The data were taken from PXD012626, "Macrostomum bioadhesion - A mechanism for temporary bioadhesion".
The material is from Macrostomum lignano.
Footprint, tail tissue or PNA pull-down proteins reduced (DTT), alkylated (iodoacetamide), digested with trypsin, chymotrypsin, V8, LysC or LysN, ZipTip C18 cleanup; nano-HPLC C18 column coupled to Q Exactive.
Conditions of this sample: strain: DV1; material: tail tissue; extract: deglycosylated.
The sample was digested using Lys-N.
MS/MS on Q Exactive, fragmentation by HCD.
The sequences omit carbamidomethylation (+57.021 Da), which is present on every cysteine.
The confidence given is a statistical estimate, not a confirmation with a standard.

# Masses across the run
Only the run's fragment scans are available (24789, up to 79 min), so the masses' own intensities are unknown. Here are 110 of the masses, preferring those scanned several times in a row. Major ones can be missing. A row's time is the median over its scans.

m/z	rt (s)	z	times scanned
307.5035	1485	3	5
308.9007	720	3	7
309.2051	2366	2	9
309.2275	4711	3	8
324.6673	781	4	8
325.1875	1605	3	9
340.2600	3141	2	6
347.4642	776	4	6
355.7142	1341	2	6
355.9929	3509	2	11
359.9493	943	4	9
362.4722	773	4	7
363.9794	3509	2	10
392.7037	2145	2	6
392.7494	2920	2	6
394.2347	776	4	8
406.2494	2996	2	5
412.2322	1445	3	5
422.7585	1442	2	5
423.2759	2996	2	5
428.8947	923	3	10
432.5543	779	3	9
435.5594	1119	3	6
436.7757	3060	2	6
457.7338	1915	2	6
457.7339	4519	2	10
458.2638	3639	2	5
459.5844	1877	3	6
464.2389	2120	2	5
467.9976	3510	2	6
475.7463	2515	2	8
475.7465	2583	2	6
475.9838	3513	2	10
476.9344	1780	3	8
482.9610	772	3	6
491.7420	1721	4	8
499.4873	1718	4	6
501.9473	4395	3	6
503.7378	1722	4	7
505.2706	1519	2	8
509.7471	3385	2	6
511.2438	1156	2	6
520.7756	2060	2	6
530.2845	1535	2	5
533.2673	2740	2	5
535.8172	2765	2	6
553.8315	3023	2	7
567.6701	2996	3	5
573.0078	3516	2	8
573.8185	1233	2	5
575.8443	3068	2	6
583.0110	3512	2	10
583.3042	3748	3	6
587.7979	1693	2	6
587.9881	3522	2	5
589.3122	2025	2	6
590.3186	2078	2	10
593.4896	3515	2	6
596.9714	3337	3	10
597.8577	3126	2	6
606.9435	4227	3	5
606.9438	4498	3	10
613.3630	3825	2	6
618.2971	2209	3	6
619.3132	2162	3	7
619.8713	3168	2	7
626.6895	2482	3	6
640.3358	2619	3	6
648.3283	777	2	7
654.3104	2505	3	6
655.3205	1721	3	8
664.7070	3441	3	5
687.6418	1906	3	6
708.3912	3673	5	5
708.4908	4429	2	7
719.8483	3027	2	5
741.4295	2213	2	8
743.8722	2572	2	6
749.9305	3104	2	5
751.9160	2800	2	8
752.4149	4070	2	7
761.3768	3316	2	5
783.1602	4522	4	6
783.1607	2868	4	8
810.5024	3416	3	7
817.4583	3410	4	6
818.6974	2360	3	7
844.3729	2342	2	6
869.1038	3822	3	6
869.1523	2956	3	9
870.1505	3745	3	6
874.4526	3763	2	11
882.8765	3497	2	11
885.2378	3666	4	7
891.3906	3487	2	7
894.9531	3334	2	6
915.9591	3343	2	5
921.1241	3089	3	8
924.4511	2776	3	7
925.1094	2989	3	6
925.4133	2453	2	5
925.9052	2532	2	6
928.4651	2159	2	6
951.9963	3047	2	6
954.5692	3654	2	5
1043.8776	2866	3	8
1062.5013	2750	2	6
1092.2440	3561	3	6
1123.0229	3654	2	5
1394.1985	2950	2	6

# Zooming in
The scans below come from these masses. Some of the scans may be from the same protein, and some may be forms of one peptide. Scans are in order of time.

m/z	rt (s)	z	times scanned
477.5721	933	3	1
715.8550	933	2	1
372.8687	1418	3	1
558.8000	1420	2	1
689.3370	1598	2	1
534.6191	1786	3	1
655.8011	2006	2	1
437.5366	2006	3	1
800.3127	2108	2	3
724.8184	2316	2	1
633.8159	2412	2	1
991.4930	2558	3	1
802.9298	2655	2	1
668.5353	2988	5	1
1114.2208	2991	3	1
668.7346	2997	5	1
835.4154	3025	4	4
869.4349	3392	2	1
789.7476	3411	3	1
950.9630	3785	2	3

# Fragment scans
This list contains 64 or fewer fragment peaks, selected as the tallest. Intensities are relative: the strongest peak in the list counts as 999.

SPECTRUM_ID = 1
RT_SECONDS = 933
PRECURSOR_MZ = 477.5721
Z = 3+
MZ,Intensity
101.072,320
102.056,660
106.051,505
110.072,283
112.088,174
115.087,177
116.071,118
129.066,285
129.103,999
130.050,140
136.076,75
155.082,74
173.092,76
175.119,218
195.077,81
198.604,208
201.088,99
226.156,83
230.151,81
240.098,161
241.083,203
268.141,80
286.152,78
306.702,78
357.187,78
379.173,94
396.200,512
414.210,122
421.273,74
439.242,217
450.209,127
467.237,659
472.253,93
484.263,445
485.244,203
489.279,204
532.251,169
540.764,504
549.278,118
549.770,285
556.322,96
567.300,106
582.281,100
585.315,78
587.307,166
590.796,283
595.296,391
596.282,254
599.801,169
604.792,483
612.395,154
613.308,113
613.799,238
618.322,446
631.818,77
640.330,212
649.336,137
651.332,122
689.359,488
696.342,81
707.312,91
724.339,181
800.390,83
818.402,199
Labelled peaks:
y1: 106.05
y4: 489.28
y5: 618.32
y6: 689.36
y7: 818.40
y10(2+): 587.31
y11(2+): 651.33
b3: 414.21
b4: 485.24
b5: 613.31
b9(2+): 549.77
b10(2+): 613.80
y4-NH3: 472.25
y7-H2O: 800.39
b2-H2O: 240.10
b2-NH3: 241.08
b3-H2O: 396.20
b3-H2O(2+): 198.60
b4-H2O: 467.24
b5-H2O: 595.30
b5-NH3: 596.28
b6-H2O: 724.34
b9-H2O(2+): 540.76
b10-H2O(2+): 604.79
a1: 102.06
a5: 585.32
int. EA-CO: 173.09
int. EA: 201.09
int. ER-H2O: 268.14
int. ER: 286.15
int. AER: 357.19
int. QRAQ: 484.26
imm Q: 101.07
imm R-NH3: 112.09
ID: EQRAQEAERQVS
ID confidence: 0.99
Alternative assignments: none in contention
Protein: Tropomyosin (A0A1I8HY95)

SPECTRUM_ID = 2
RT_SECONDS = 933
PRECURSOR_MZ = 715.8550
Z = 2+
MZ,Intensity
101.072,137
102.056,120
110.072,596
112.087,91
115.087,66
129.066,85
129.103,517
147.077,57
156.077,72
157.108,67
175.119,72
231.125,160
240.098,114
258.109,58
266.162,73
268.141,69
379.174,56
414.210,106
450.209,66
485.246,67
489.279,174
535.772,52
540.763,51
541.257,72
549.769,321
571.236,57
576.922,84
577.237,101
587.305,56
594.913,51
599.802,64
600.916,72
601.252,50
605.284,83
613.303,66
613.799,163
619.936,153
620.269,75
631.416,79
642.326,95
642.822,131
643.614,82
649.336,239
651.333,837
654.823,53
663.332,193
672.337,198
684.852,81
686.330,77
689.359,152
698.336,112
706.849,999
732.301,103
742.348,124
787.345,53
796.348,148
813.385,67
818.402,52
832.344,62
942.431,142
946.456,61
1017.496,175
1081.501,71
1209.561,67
Same neutral mass as scan 1, in a different charge state and at about the same time. Recurring here: that scan's b5, b9(2+), b10(2+), y4, y6, y7, y10(2+) and y11(2+).
Labelled peaks:
y4: 489.28
y6: 689.36
y7: 818.40
y8: 946.46
y9: 1017.50
y10(2+): 587.31
y11(2+): 651.33
b2: 258.11
b3: 414.21
b4: 485.25
b5: 613.30
b6: 742.35
b7: 813.39
b8: 942.43
b9(2+): 549.77
b10(2+): 613.80
b11(2+): 663.33
y6-NH3: 672.34
y11-H2O(2+): 642.33
y11-NH3(2+): 642.82
b2-H2O: 240.10
b9-NH3: 1081.50
b9-H2O(2+): 540.76
b9-NH3(2+): 541.26
b10-NH3: 1209.56
b10-NH3(2+): 605.28
b11-NH3(2+): 654.82
a1: 102.06
precursor-H2O(2+): 706.85
imm Q: 101.07
imm R-NH3: 112.09
ID: EQRAQEAERQVS
ID confidence: 0.99
Alternative assignments: none in contention
Protein: Tropomyosin (A0A1I8HY95)

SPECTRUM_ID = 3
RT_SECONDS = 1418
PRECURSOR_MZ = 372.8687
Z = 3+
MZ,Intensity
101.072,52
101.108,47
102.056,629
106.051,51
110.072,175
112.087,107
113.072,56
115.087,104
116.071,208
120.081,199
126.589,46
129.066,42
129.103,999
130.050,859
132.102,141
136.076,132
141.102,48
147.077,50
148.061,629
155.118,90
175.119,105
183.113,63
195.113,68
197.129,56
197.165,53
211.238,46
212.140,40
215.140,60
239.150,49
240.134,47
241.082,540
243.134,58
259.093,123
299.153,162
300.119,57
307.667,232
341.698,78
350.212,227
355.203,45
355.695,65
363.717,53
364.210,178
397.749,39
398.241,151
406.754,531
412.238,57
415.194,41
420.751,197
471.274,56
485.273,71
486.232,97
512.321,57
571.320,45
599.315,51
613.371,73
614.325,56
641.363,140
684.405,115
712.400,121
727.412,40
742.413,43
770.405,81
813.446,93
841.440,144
Labelled peaks:
y1: 148.06
b5: 614.33
b5(2+): 307.67
b6: 727.41
b6(2+): 364.21
b7(2+): 420.75
b8(2+): 485.27
y1-H2O: 130.05
y2-H2O: 259.09
y5-H2O: 641.36
y6-H2O: 770.41
b2-NH3: 183.11
b5-NH3(2+): 299.15
b6-H2O(2+): 355.20
b6-NH3(2+): 355.70
b7-NH3(2+): 412.24
a1: 101.11
int. EER: 415.19
int. AEER: 486.23
int. ERLL: 512.32
imm E: 102.06
imm R-NH3: 112.09
ID: KAEERLLEE
ID confidence: 0.99
Alternative assignments: none in contention
Protein: Tropomyosin (A0A1I8HY95)

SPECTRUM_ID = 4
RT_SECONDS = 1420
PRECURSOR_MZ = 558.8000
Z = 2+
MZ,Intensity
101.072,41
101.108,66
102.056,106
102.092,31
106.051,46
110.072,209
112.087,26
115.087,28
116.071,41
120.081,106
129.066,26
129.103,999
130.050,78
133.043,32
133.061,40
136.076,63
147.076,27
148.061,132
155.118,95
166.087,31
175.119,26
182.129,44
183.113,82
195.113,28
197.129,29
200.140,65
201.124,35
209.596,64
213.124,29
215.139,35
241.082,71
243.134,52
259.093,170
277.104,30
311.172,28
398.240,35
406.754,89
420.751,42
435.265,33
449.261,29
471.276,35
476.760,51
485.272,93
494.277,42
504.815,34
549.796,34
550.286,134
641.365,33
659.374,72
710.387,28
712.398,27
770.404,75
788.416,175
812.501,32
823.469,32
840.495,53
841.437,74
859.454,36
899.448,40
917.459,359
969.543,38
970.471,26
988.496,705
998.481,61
Same neutral mass as scan 3, at another charge and at about the same time. Recurring here: scan 3's b7(2+), b8(2+) and y1.
Labelled peaks:
y1: 148.06
y2: 277.10
y5: 659.37
y6: 788.42
y7: 917.46
y8: 988.50
b2: 200.14
b7: 840.50
b7(2+): 420.75
b8: 969.54
b8(2+): 485.27
y1-H2O: 130.05
y2-H2O: 259.09
y5-H2O: 641.37
y6-H2O: 770.40
y7-H2O: 899.45
b2-H2O: 182.13
b2-NH3: 183.11
b3-H2O: 311.17
b6-NH3: 710.39
b7-NH3: 823.47
b8-NH3(2+): 476.76
a1: 101.11
a7: 812.50
precursor-H2O(2+): 549.80
precursor-NH3(2+): 550.29
int. LE-CO: 215.14
int. LE: 243.13
imm E: 102.06
imm R-NH3: 112.09
ID: KAEERLLEE
ID confidence: 0.99
Alternative assignments: none in contention
Protein: Tropomyosin (A0A1I8HY95)

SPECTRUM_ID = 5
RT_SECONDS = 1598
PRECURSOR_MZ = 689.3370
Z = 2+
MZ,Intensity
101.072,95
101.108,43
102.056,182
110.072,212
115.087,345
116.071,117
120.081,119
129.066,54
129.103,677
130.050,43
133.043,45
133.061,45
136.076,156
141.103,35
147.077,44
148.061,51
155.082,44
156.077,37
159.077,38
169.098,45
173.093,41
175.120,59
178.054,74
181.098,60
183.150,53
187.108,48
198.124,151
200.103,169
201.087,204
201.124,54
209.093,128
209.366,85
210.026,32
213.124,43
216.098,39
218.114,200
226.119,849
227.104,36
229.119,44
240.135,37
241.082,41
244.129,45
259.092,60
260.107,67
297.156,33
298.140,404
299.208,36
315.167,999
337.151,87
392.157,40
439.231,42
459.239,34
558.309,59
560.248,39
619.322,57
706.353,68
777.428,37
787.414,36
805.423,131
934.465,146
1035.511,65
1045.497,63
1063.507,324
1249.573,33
Labelled peaks:
y2: 218.11
y3: 315.17
y12: 1249.57
b6: 619.32
b7: 706.35
b8: 805.42
b9: 934.47
b10: 1063.51
y2-H2O: 200.10
y2-NH3: 201.09
y3-H2O: 297.16
y3-NH3: 298.14
b5-NH3: 439.23
b8-H2O: 787.41
b10-H2O: 1045.50
a1: 101.11
a8: 777.43
a10: 1035.51
int. GGNY: 392.16
imm Q: 101.07
imm E: 102.06
imm Y: 136.08
ID: KVGGNYSVEEPQA
ID confidence: 0.99
Alternative assignments: none in contention
Protein: Uncharacterized protein (BOX15_Mlig026811g1, A0A267FGB9)

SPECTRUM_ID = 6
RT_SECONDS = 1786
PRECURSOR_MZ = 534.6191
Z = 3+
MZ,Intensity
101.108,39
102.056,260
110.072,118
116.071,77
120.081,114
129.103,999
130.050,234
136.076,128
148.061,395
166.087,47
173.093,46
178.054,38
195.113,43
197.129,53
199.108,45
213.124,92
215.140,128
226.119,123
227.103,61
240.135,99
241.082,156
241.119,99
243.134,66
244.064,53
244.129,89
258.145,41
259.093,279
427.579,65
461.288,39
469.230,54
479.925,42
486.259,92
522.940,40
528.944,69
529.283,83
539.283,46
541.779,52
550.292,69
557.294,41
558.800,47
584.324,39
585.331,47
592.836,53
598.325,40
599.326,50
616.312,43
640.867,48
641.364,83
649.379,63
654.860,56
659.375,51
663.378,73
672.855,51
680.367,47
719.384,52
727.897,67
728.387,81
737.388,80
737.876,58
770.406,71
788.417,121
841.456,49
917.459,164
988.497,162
Relative to scan 4, this peptide measures about 485.25 Da heavier. Recurring here: that scan's y1, y5, y6, y7 and y8. Shifted by that mass, divided by the ion's charge: that scan's b7(2+) to 663.38 (b11(2+) here), b8(2+) to 727.90 (b12(2+) here).
Labelled peaks:
y1: 148.06
y5: 659.38
y6: 788.42
y7: 917.46
y8: 988.50
y9(2+): 558.80
y10(2+): 616.31
y11(2+): 672.86
b2: 258.15
b4: 486.26
b9(2+): 550.29
b11(2+): 663.38
b12(2+): 727.90
y1-H2O: 130.05
y2-H2O: 259.09
y5-H2O: 641.36
y6-H2O: 770.41
b2-H2O: 240.14
b2-NH3: 241.12
b4-NH3: 469.23
b9-NH3(2+): 541.78
b10-NH3(2+): 598.33
b11-NH3(2+): 654.86
b12-NH3(2+): 719.38
a1: 101.11
precursor-NH3(3+): 528.94
int. EL-CO: 215.14
int. EL: 243.13
int. DK: 244.13
imm E: 102.06
precursor-NH3(3+) iso1: 529.28
ID: KELDKAEERLLEE
ID confidence: 0.99
Alternative assignments: none in contention
Protein: Tropomyosin (A0A1I8HY95)

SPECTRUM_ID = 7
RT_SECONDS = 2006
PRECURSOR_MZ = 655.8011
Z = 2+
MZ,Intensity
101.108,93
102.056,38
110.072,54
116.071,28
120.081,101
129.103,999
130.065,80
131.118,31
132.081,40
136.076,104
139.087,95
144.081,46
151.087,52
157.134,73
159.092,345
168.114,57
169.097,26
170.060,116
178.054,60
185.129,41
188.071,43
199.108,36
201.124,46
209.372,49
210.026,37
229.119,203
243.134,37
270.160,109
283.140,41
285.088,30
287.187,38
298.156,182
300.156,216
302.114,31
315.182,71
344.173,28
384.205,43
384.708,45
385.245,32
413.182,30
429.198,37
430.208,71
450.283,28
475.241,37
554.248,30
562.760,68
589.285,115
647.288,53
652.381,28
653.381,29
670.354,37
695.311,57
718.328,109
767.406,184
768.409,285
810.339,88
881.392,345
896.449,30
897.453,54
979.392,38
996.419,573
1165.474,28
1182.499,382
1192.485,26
Labelled peaks:
y3: 475.24
y4: 589.29
y5: 718.33
y6: 881.39
y7: 996.42
y8: 1182.50
b2: 315.18
b3: 430.21
y2-NH3: 344.17
y7-NH3: 979.39
y8-NH3: 1165.47
b2-NH3: 298.16
b3-NH3: 413.18
a1: 101.11
a2: 287.19
precursor-NH3(2+): 647.29
int. WD: 302.11
imm E: 102.06
imm Y: 136.08
imm W: 159.09
ID: KWDYENNRW
ID confidence: 0.99
Alternative assignments: none in contention
Protein: Cytochrome c oxidase subunit 4 (A0A1I8JKZ7)

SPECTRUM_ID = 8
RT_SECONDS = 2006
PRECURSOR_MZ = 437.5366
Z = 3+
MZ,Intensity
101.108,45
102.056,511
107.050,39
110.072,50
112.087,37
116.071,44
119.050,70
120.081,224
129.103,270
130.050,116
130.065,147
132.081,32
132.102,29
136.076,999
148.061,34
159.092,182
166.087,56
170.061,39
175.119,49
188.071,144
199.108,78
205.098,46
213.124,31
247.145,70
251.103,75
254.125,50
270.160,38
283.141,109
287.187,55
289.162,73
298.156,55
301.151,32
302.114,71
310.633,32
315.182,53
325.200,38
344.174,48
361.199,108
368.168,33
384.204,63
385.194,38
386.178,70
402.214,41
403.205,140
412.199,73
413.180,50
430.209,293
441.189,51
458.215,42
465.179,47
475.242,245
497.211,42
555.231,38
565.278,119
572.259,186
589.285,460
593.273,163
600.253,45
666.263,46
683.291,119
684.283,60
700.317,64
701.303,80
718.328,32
The same neutral mass as scan 7, at another charge and at about the same time. Recurring here: scan 7's b2, b3, y3, y4 and y5.
Labelled peaks:
y1: 205.10
y2: 361.20
y3: 475.24
y4: 589.29
y5: 718.33
b2: 315.18
b3: 430.21
b4: 593.27
y2-NH3: 344.17
y3-NH3: 458.22
y4-NH3: 572.26
y5-H2O: 700.32
y5-NH3: 701.30
b2-NH3: 298.16
b3-H2O: 412.20
b3-NH3: 413.18
a1: 101.11
a2: 287.19
a3: 402.21
a4: 565.28
int. WD: 302.11
int. NNR: 385.19
int. WDY: 465.18
imm E: 102.06
imm R-NH3: 112.09
imm Y: 136.08
imm W: 159.09
ID: KWDYENNRW
ID confidence: 0.99
Alternative assignments: none in contention
Protein: Cytochrome c oxidase subunit 4 (A0A1I8JKZ7)

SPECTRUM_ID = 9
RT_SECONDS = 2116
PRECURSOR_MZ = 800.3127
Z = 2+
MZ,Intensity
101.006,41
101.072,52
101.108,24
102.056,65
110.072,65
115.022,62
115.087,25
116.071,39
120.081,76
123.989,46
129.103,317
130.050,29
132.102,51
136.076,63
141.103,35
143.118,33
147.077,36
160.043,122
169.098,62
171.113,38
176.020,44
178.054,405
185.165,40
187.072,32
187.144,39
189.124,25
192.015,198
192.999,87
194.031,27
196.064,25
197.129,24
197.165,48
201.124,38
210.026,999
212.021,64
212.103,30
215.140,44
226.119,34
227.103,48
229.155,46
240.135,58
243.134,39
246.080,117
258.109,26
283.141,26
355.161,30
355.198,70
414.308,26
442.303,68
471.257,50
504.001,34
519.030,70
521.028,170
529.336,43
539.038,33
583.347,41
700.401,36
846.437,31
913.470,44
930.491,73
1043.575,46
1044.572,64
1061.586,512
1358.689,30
Labelled peaks: -
ID: no peptide assigned

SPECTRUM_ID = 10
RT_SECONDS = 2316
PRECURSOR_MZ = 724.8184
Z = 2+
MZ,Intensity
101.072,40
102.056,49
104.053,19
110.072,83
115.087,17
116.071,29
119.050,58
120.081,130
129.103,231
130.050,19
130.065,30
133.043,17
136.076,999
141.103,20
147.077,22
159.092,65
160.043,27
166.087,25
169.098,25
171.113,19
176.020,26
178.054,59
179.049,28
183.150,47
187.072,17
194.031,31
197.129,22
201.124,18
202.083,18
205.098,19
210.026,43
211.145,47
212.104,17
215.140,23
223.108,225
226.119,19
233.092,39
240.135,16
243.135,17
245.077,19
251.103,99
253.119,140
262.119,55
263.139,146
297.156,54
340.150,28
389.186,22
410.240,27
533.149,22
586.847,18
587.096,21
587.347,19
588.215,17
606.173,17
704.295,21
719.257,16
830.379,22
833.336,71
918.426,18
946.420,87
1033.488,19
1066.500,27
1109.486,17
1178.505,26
Labelled peaks:
y2: 253.12
y3: 340.15
b6: 704.30
b7: 833.34
b8: 946.42
b9: 1109.49
b2-NH3: 211.15
b10-H2O: 1178.51
a8: 918.43
imm E: 102.06
imm M: 104.05
imm Y: 136.08
ID: KVMDDDELYSYA
ID confidence: 0.90
Alternative assignments: none in contention
Protein: pyridoxal 5'-phosphate synthase (glutamine hydrolyzing) (A0A1I8HAI7)

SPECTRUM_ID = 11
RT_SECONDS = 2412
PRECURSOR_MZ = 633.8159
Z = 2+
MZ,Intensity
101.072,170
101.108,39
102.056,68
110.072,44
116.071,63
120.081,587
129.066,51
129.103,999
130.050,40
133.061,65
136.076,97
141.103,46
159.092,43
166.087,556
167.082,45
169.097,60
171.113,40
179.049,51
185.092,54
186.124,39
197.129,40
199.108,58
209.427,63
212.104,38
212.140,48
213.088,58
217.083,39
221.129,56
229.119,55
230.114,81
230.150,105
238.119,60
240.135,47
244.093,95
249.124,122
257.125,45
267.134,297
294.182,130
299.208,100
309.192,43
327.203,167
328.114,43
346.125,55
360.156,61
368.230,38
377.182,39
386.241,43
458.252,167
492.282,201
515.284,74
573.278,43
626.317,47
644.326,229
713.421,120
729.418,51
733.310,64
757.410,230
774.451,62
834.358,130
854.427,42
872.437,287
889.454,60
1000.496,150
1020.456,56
Labelled peaks:
y1: 166.09
y2: 267.13
b2: 186.12
b3: 299.21
b4: 386.24
b5: 515.28
b6: 644.33
b7: 757.41
b8: 872.44
b9: 1000.50
y2-H2O: 249.12
y3-H2O: 377.18
b2-NH3: 169.10
b4-H2O: 368.23
b6-H2O: 626.32
b8-H2O: 854.43
a1: 101.11
a7: 729.42
int. GI: 171.11
int. QT-H2O: 212.10
int. SE: 217.08
int. LD: 229.12
int. QT: 230.11
int. DQ: 244.09
int. SEE-H2O: 328.11
int. SEE: 346.13
imm Q: 101.07
imm E: 102.06
imm F: 120.08
ID: KGISEELDQTF
ID confidence: 0.99
Alternative assignments: none in contention
Protein: Tropomyosin (A0A1I8HY95)

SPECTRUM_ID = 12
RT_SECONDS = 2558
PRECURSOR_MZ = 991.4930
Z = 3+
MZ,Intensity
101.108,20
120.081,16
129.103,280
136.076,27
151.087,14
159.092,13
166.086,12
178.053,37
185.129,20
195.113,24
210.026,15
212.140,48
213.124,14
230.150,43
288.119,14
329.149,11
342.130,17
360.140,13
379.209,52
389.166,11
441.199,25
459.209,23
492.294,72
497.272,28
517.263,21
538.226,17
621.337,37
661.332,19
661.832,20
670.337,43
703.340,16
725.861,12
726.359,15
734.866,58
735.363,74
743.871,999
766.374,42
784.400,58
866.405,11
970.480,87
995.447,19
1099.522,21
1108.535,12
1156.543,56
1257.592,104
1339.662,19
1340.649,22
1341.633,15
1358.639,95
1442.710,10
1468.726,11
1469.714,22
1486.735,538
Labelled peaks: -
ID: unknown

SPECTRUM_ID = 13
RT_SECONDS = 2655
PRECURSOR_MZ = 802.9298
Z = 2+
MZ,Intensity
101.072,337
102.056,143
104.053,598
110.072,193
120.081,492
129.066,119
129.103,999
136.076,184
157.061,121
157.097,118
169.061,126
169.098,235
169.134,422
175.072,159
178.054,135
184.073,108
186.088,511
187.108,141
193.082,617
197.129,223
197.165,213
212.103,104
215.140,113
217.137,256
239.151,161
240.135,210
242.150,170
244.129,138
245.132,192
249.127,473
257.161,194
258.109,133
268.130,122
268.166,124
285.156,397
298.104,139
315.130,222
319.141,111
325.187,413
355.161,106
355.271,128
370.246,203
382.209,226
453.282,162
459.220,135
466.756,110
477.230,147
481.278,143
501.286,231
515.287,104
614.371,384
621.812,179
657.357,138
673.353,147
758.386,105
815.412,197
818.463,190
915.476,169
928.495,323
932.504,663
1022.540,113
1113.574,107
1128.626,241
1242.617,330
Labelled peaks:
y2: 193.08
y5: 477.23
y7: 673.35
b2: 257.16
b3: 370.25
b4: 501.29
b5: 614.37
b7: 818.46
b8: 932.50
b8(2+): 466.76
b9(2+): 515.29
b10: 1128.63
b12(2+): 657.36
y2-H2O: 175.07
y5-H2O: 459.22
b2-H2O: 239.15
b2-NH3: 240.14
b8-NH3: 915.48
int. GVS: 244.13
int. VQG: 285.16
int. GFN: 319.14
int. PVQ: 325.19
int. PVQG: 382.21
int. PVQGV: 481.28
imm Q: 101.07
imm M: 104.05
imm F: 120.08
ID: KQIMIGFNPVQGVSS
ID confidence: 0.99
Alternative assignments: none in contention
Protein: Cytochrome c oxidase subunit 4 (A0A1I8JKZ7)

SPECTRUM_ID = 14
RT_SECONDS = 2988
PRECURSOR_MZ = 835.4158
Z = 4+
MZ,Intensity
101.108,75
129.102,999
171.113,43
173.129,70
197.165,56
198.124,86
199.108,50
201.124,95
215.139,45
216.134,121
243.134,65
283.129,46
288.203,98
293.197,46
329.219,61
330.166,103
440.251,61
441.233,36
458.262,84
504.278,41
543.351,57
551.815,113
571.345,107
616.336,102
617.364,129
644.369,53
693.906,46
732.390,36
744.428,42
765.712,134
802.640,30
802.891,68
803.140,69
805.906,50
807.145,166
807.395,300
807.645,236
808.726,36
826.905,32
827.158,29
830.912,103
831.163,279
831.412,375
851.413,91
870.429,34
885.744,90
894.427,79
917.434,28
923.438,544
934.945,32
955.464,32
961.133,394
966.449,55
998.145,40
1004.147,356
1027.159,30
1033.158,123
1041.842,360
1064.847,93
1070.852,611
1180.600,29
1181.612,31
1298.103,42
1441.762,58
Labelled peaks:
y2: 288.20
y4: 504.28
y5: 617.36
y6: 732.39
y9(2+): 551.82
y10(2+): 616.34
y13(2+): 805.91
y14(2+): 870.43
y15(2+): 934.95
y19(3+): 765.71
y20(3+): 808.73
y21(3+): 851.41
y22(3+): 894.43
y23(3+): 923.44
y24(3+): 961.13
y25(3+): 1004.15
y26(3+): 1041.84
y27(3+): 1070.85
b2: 216.13
b3: 329.22
b4: 458.26
b5: 571.35
b2-H2O: 198.12
b2-NH3: 199.11
b4-H2O: 440.25
b4-NH3: 441.23
a1: 101.11
a5: 543.35
precursor-H2O(4+): 830.91
precursor-NH3(4+): 831.16
int. SL-CO: 173.13
int. SL: 201.12
int. TI: 215.14
int. LE: 243.13
int. SLE: 330.17
precursor-NH3(4+) iso1: 831.41
ID: KSLEISEQEAAQREESYEETIRDLSERL
ID confidence: 0.99
Alternative assignments: none in contention
Protein: Tropomyosin (A0A1I8HY95)

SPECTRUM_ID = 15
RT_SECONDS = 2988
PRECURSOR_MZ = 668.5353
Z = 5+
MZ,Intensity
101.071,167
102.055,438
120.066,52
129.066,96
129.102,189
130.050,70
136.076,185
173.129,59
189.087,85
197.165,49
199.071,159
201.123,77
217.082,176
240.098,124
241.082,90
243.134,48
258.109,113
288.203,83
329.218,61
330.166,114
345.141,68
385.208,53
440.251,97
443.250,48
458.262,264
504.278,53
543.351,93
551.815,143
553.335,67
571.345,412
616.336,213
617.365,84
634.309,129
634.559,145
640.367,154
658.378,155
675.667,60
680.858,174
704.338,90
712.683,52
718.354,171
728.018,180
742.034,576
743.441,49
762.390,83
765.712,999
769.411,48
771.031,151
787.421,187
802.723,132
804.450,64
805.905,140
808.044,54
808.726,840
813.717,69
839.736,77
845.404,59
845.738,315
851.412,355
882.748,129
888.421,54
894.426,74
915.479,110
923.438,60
Same neutral mass as scan 14, in a different charge state and at about the same time. Shared peaks include that scan's y9(2+), y10(2+), y13(2+), y19(3+), y20(3+), y21(3+), y22(3+) and y23(3+).
Labelled peaks:
y2: 288.20
y4: 504.28
y5: 617.37
y9(2+): 551.82
y10(2+): 616.34
y11(2+): 680.86
y12(2+): 762.39
y13(2+): 805.91
y16(3+): 675.67
y17(3+): 718.35
y18(3+): 742.03
y19(3+): 765.71
y20(3+): 808.73
y21(3+): 851.41
y22(3+): 894.43
y23(3+): 923.44
b3: 329.22
b4: 458.26
b5: 571.35
b6: 658.38
b7: 787.42
b8: 915.48
b4-H2O: 440.25
b5-H2O: 553.34
b6-H2O: 640.37
b7-H2O: 769.41
b7-H2O(2+): 385.21
a5: 543.35
int. SL-CO: 173.13
int. SE-CO: 189.09
int. SE-H2O: 199.07
int. SL: 201.12
int. SE: 217.08
int. EQ-H2O: 240.10
int. LE: 243.13
int. EQ: 258.11
int. SLE: 330.17
int. SEQ: 345.14
int. SLEI: 443.25
imm Q: 101.07
imm E: 102.06
imm Y: 136.08
ID: KSLEISEQEAAQREESYEETIRDLSERL
ID confidence: 0.99
Alternative assignments: none in contention
Protein: Tropomyosin (A0A1I8HY95)

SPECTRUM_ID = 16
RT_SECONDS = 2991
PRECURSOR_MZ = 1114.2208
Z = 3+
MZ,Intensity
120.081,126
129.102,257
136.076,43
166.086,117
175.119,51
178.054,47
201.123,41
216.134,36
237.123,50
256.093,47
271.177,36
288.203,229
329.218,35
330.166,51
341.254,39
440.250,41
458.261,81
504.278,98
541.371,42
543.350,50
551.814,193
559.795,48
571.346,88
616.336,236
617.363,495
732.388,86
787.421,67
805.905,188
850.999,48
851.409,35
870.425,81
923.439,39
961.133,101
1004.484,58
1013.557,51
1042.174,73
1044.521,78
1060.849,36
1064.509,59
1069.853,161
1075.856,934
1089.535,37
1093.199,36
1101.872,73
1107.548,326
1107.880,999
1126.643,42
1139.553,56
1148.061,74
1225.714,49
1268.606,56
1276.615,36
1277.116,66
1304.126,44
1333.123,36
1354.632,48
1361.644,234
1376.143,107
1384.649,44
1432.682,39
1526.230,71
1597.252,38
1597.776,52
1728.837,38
Labelled peaks:
y2: 288.20
y4: 504.28
y5: 617.36
y6: 732.39
y9(2+): 551.81
y10(2+): 616.34
y13(2+): 805.91
y14(2+): 870.43
y19(2+): 1148.06
y21(2+): 1276.62
y23(2+): 1384.65
b2: 216.13
b3: 329.22
b4: 458.26
b5: 571.35
b7: 787.42
b9: 1044.52
b15: 1728.84
b22(2+): 1304.13
b23(2+): 1361.64
b26(2+): 1526.23
y2-NH3: 271.18
y16-NH3(2+): 1004.48
y19-NH3(2+): 1139.55
y23-NH3(2+): 1376.14
y24-NH3(2+): 1432.68
y27-NH3(2+): 1597.25
b4-H2O: 440.25
a5: 543.35
precursor-H2O(3+): 1107.55
precursor-NH3(3+): 1107.88
int. SL: 201.12
int. SLE: 330.17
imm Y: 136.08
y21(2+) iso1: 1277.12
ID: KSLEISEQEAAQREESYEETIRDLSERL with an M+2 precursor
ID confidence: 0.99
Alternative assignments: none in contention
Protein: Tropomyosin (A0A1I8HY95)

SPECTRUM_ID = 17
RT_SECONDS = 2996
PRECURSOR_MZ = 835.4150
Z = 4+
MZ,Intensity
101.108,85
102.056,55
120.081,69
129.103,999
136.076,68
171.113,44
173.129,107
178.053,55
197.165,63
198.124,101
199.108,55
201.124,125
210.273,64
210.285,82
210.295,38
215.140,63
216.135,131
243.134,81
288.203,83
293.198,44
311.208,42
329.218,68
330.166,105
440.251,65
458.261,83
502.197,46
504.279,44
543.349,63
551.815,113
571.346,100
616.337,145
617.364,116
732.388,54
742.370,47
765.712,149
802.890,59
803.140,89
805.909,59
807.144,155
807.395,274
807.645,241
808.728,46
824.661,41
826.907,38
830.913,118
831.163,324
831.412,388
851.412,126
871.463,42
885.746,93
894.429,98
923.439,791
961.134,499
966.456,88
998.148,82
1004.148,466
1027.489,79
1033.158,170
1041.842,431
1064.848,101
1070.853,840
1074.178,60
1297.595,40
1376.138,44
The same precursor as scan 14 and at about the same time. Shared peaks include that scan's y20(3+), y21(3+), y22(3+), y23(3+), y24(3+), y25(3+), y26(3+) and y27(3+).
Labelled peaks:
y2: 288.20
y4: 504.28
y5: 617.36
y6: 732.39
y9(2+): 551.82
y10(2+): 616.34
y13(2+): 805.91
y19(3+): 765.71
y20(3+): 808.73
y21(3+): 851.41
y22(3+): 894.43
y23(3+): 923.44
y24(3+): 961.13
y25(3+): 1004.15
y26(3+): 1041.84
y27(3+): 1070.85
b2: 216.14
b3: 329.22
b4: 458.26
b5: 571.35
y7-NH3: 871.46
y23-NH3(2+): 1376.14
b2-H2O: 198.12
b2-NH3: 199.11
b3-H2O: 311.21
b4-H2O: 440.25
b9-NH3: 1027.49
a1: 101.11
a5: 543.35
precursor-H2O(4+): 830.91
precursor-NH3(4+): 831.16
int. SL-CO: 173.13
int. SL: 201.12
int. TI: 215.14
int. LE: 243.13
int. SLE: 330.17
imm E: 102.06
imm Y: 136.08
precursor-NH3(4+) iso1: 831.41
ID: KSLEISEQEAAQREESYEETIRDLSERL
ID confidence: 0.99
Alternative assignments: none in contention
Protein: Tropomyosin (A0A1I8HY95)

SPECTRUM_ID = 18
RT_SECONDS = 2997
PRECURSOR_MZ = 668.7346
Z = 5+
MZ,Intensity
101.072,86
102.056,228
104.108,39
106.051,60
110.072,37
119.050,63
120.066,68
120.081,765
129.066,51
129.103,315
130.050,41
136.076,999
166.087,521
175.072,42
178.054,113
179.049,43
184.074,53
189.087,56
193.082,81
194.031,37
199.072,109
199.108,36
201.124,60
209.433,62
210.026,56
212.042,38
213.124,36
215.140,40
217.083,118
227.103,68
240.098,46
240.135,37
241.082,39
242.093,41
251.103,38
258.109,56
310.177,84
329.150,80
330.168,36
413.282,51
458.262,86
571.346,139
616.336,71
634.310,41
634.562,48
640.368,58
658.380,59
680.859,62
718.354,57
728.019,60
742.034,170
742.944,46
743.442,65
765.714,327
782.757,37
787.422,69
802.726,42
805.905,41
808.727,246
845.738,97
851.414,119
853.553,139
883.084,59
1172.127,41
Labelled peaks:
y10(2+): 616.34
y11(2+): 680.86
y13(2+): 805.91
y17(3+): 718.35
y18(3+): 742.03
y19(3+): 765.71
y20(3+): 808.73
y21(3+): 851.41
b4: 458.26
b5: 571.35
b6: 658.38
b7: 787.42
b2-NH3: 199.11
b6-H2O: 640.37
int. SLE: 330.17
imm Q: 101.07
imm E: 102.06
imm Y: 136.08
ID: KSLEISEQEAAQREESYEETIRDLSERL with an M+1 precursor
ID confidence: 0.90
Alternative assignments: none in contention
Protein: Tropomyosin (A0A1I8HY95)

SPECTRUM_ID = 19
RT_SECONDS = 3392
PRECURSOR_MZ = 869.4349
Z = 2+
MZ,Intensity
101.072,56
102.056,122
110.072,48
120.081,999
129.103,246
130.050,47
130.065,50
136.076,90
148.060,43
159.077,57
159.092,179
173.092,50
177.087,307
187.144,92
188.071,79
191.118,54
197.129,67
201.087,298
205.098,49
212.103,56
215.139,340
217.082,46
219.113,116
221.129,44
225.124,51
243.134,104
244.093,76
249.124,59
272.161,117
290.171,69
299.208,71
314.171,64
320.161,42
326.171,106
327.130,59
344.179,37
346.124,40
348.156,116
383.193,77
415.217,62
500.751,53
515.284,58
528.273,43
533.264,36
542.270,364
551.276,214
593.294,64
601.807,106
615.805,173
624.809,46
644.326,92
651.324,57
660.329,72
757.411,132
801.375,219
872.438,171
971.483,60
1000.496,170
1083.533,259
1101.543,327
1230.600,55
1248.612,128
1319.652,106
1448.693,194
Against scan 11, this peptide measures about 471.24 Da heavier. Shared peaks include scan 11's b3, b5, b6, b7, b8 and b9.
Labelled peaks:
y2: 177.09
y3: 290.17
b3: 299.21
b5: 515.28
b6: 644.33
b7: 757.41
b8: 872.44
b9: 1000.50
b9(2+): 500.75
b10: 1101.54
b10(2+): 551.28
b11: 1248.61
b11(2+): 624.81
b12: 1319.65
b12(2+): 660.33
b13: 1448.69
y2-H2O: 159.08
y3-H2O: 272.16
b10-H2O: 1083.53
b10-H2O(2+): 542.27
b11-H2O: 1230.60
b11-H2O(2+): 615.81
b12-H2O(2+): 651.32
int. AE-CO: 173.09
int. LT-CO: 187.14
int. FA-CO: 191.12
int. LT-H2O: 197.13
int. AE: 201.09
int. LT: 215.14
int. SE: 217.08
int. FA: 219.11
int. TF-CO: 221.13
int. EL-H2O: 225.12
int. EL: 243.13
int. DQ: 244.09
int. TF: 249.12
int. AEL: 314.17
int. TFA: 320.16
int. ELT-H2O: 326.17
int. ELT: 344.18
int. SEE: 346.12
int. FAE: 348.16
int. AELT: 415.22
imm Q: 101.07
imm E: 102.06
imm F: 120.08
ID: KGISEELDQTFAELTG
ID confidence: 0.99
Alternative assignments: none in contention
Protein: Tropomyosin (A0A1I8HY95)

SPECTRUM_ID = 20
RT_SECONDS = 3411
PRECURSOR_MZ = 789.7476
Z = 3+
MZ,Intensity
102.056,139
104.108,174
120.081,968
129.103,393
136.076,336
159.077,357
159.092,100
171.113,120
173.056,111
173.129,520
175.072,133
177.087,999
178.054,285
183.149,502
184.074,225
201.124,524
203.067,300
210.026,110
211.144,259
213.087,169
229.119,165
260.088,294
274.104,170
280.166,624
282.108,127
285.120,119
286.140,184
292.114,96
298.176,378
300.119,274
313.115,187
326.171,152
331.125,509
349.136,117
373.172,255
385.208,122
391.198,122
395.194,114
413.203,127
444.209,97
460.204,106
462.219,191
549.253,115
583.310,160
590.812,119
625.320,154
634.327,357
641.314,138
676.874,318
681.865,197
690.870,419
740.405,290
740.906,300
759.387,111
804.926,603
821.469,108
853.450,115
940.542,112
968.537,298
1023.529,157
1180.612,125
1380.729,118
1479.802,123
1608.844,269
Labelled peaks:
y2: 177.09
y3: 292.11
y4: 349.14
y5: 462.22
y6: 549.25
y8: 759.39
b6: 821.47
b7: 968.54
b9: 1180.61
b9(2+): 590.81
b10(2+): 634.33
b11: 1380.73
b11(2+): 690.87
b12: 1479.80
b12(2+): 740.41
b13: 1608.84
b13(2+): 804.93
b14(2+): 853.45
y2-H2O: 159.08
y3-H2O: 274.10
y4-H2O: 331.13
y5-H2O: 444.21
b10-H2O(2+): 625.32
b11-H2O(2+): 681.87
a7: 940.54
int. IG: 171.11
int. GD: 173.06
int. SI-CO: 173.13
int. DS-CO: 175.07
int. PI-CO: 183.15
int. SI: 201.12
int. DS: 203.07
int. PI: 211.14
int. PD: 213.09
int. VE: 229.12
int. GDS: 260.09
int. PIS-H2O: 280.17
int. PDS-H2O: 282.11
int. IGD: 286.14
int. PIS: 298.18
int. PDS: 300.12
int. VEP: 326.17
int. SIGD: 373.17
int. PDSI: 413.20
int. PISIGD: 583.31
int. PDSIVE: 641.31
imm E: 102.06
imm F: 120.08
b12(2+) iso1: 740.91
ID: KEIRFFFPDSIVEPISIGDSA
ID confidence: 0.99
Alternative assignments: none in contention
Protein: Uncharacterized protein (BOX15_Mlig026811g1, A0A267FGB9)

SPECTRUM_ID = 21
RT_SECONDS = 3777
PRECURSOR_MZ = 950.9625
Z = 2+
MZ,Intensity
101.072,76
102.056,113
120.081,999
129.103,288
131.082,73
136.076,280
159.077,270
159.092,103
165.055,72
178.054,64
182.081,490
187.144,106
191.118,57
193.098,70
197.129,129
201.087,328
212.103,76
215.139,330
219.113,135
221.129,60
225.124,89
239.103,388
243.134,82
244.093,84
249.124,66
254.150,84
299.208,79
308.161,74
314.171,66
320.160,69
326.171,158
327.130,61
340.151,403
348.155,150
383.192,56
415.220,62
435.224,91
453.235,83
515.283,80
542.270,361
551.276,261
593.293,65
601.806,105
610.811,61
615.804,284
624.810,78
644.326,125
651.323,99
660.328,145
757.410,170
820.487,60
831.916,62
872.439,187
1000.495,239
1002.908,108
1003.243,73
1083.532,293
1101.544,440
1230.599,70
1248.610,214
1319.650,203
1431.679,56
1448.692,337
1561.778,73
Relative to scan 19, the neutral mass is about 163.06 Da heavier. Recurring here: scan 19's b9, b10, b10(2+), b11, b11(2+), b12, b12(2+) and b13. Moved by the same mass: scan 19's y2 to 340.15 (y3 here), y3 to 453.24 (y4 here).
Labelled peaks:
y1: 182.08
y2: 239.10
y3: 340.15
y4: 453.24
b3: 299.21
b5: 515.28
b6: 644.33
b7: 757.41
b8: 872.44
b9: 1000.50
b10: 1101.54
b10(2+): 551.28
b11: 1248.61
b11(2+): 624.81
b12: 1319.65
b12(2+): 660.33
b13: 1448.69
b14: 1561.78
b15(2+): 831.92
y4-H2O: 435.22
b10-H2O: 1083.53
b10-H2O(2+): 542.27
b11-H2O: 1230.60
b11-H2O(2+): 615.80
b12-H2O(2+): 651.32
int. TG-CO: 131.08
int. TG: 159.08
int. LT-CO: 187.14
int. FA-CO: 191.12
int. LT-H2O: 197.13
int. AE: 201.09
int. LT: 215.14
int. FA: 219.11
int. TF-CO: 221.13
int. EL-H2O: 225.12
int. EL: 243.13
int. DQ: 244.09
int. TF: 249.12
int. AEL: 314.17
int. TFA: 320.16
int. FAE: 348.16
int. AELT: 415.22
imm Q: 101.07
imm E: 102.06
imm F: 120.08
imm Y: 136.08
ID: KGISEELDQTFAELTGY
ID confidence: 0.99
Alternative assignments: none in contention
Protein: Tropomyosin (A0A1I8HY95)

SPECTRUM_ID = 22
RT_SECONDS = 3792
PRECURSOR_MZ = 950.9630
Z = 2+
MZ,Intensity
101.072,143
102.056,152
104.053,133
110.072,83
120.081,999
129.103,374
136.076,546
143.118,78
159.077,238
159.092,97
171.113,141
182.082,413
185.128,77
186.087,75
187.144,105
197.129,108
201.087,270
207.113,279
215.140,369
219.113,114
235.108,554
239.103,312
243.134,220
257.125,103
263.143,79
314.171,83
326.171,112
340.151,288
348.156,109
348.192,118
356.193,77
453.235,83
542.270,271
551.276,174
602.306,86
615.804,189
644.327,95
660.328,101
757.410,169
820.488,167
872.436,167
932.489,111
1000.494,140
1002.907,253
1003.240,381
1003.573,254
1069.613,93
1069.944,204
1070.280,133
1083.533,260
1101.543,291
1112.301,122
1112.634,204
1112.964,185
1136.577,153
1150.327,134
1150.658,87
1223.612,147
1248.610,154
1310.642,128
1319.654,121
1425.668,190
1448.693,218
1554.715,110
Same precursor as scan 21 and at about the same time. The peaks in common include that scan's b11, b12, b12(2+), b13, y1, y2, y3 and y4.
Labelled peaks:
y1: 182.08
y2: 239.10
y3: 340.15
y4: 453.24
b6: 644.33
b7: 757.41
b8: 872.44
b9: 1000.49
b10: 1101.54
b10(2+): 551.28
b11: 1248.61
b12: 1319.65
b12(2+): 660.33
b13: 1448.69
b10-H2O: 1083.53
b10-H2O(2+): 542.27
b11-H2O(2+): 615.80
int. GI-CO: 143.12
int. TG: 159.08
int. GI: 171.11
int. LT-CO: 187.14
int. LT-H2O: 197.13
int. AE: 201.09
int. LT: 215.14
int. FA: 219.11
int. EL: 243.13
int. AEL: 314.17
int. FAE: 348.16
imm Q: 101.07
imm E: 102.06
imm F: 120.08
imm Y: 136.08
ID: KGISEELDQTFAELTGY
ID confidence: 0.99
Alternative assignments: none in contention
Protein: Tropomyosin (A0A1I8HY95)

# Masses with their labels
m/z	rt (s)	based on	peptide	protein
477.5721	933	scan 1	EQRAQEAERQVS	Tropomyosin (A0A1I8HY95)
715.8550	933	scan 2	EQRAQEAERQVS	Tropomyosin (A0A1I8HY95)
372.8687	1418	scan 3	KAEERLLEE	Tropomyosin (A0A1I8HY95)
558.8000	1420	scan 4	KAEERLLEE	Tropomyosin (A0A1I8HY95)
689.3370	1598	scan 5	KVGGNYSVEEPQA	Uncharacterized protein (A0A267FGB9)
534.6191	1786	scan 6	KELDKAEERLLEE	Tropomyosin (A0A1I8HY95)
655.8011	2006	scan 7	KWDYENNRW	Cytochrome c oxidase subunit 4 (A0A1I8JKZ7)
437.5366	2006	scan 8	KWDYENNRW	Cytochrome c oxidase subunit 4 (A0A1I8JKZ7)
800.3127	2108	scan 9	unknown	-
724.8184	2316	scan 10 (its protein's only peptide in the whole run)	KVMDDDELYSYA	pyridoxal 5'-phosphate synthase (glutamine hydrolyzing) (A0A1I8HAI7) (rests on one peptide)
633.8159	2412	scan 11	KGISEELDQTF	Tropomyosin (A0A1I8HY95)
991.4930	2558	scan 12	unknown	-
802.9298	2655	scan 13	KQIMIGFNPVQGVSS	Cytochrome c oxidase subunit 4 (A0A1I8JKZ7)
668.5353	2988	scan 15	KSLEISEQEAAQREESYEETIRDLSERL	Tropomyosin (A0A1I8HY95)
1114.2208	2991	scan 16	KSLEISEQEAAQREESYEETIRDLSERL with an M+2 precursor	Tropomyosin (A0A1I8HY95)
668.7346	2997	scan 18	KSLEISEQEAAQREESYEETIRDLSERL with an M+1 precursor	Tropomyosin (A0A1I8HY95)
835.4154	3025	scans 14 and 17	KSLEISEQEAAQREESYEETIRDLSERL	Tropomyosin (A0A1I8HY95)
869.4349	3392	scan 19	KGISEELDQTFAELTG	Tropomyosin (A0A1I8HY95)
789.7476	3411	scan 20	KEIRFFFPDSIVEPISIGDSA	Uncharacterized protein (A0A267FGB9)
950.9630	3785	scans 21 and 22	KGISEELDQTFAELTGY	Tropomyosin (A0A1I8HY95)

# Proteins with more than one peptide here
- Scans 1, 2, 3, 4, 6, 11, 14, 15, 16, 17, 18, 19, 21 and 22: 7 peptides of Tropomyosin (A0A1I8HY95). These scans cover residues 241-268, 293-304, 326-338 and 378-394 of its 394 residues.
- Scans 5 and 20: 2 peptides of Uncharacterized protein (BOX15_Mlig026811g1, A0A267FGB9). These scans cover residues 140-160 and 204-216 of its 216 residues.
- Scans 7, 8 and 13: 2 peptides of Cytochrome c oxidase subunit 4 (A0A1I8JKZ7). These scans cover residues 180-203 of its 220 residues.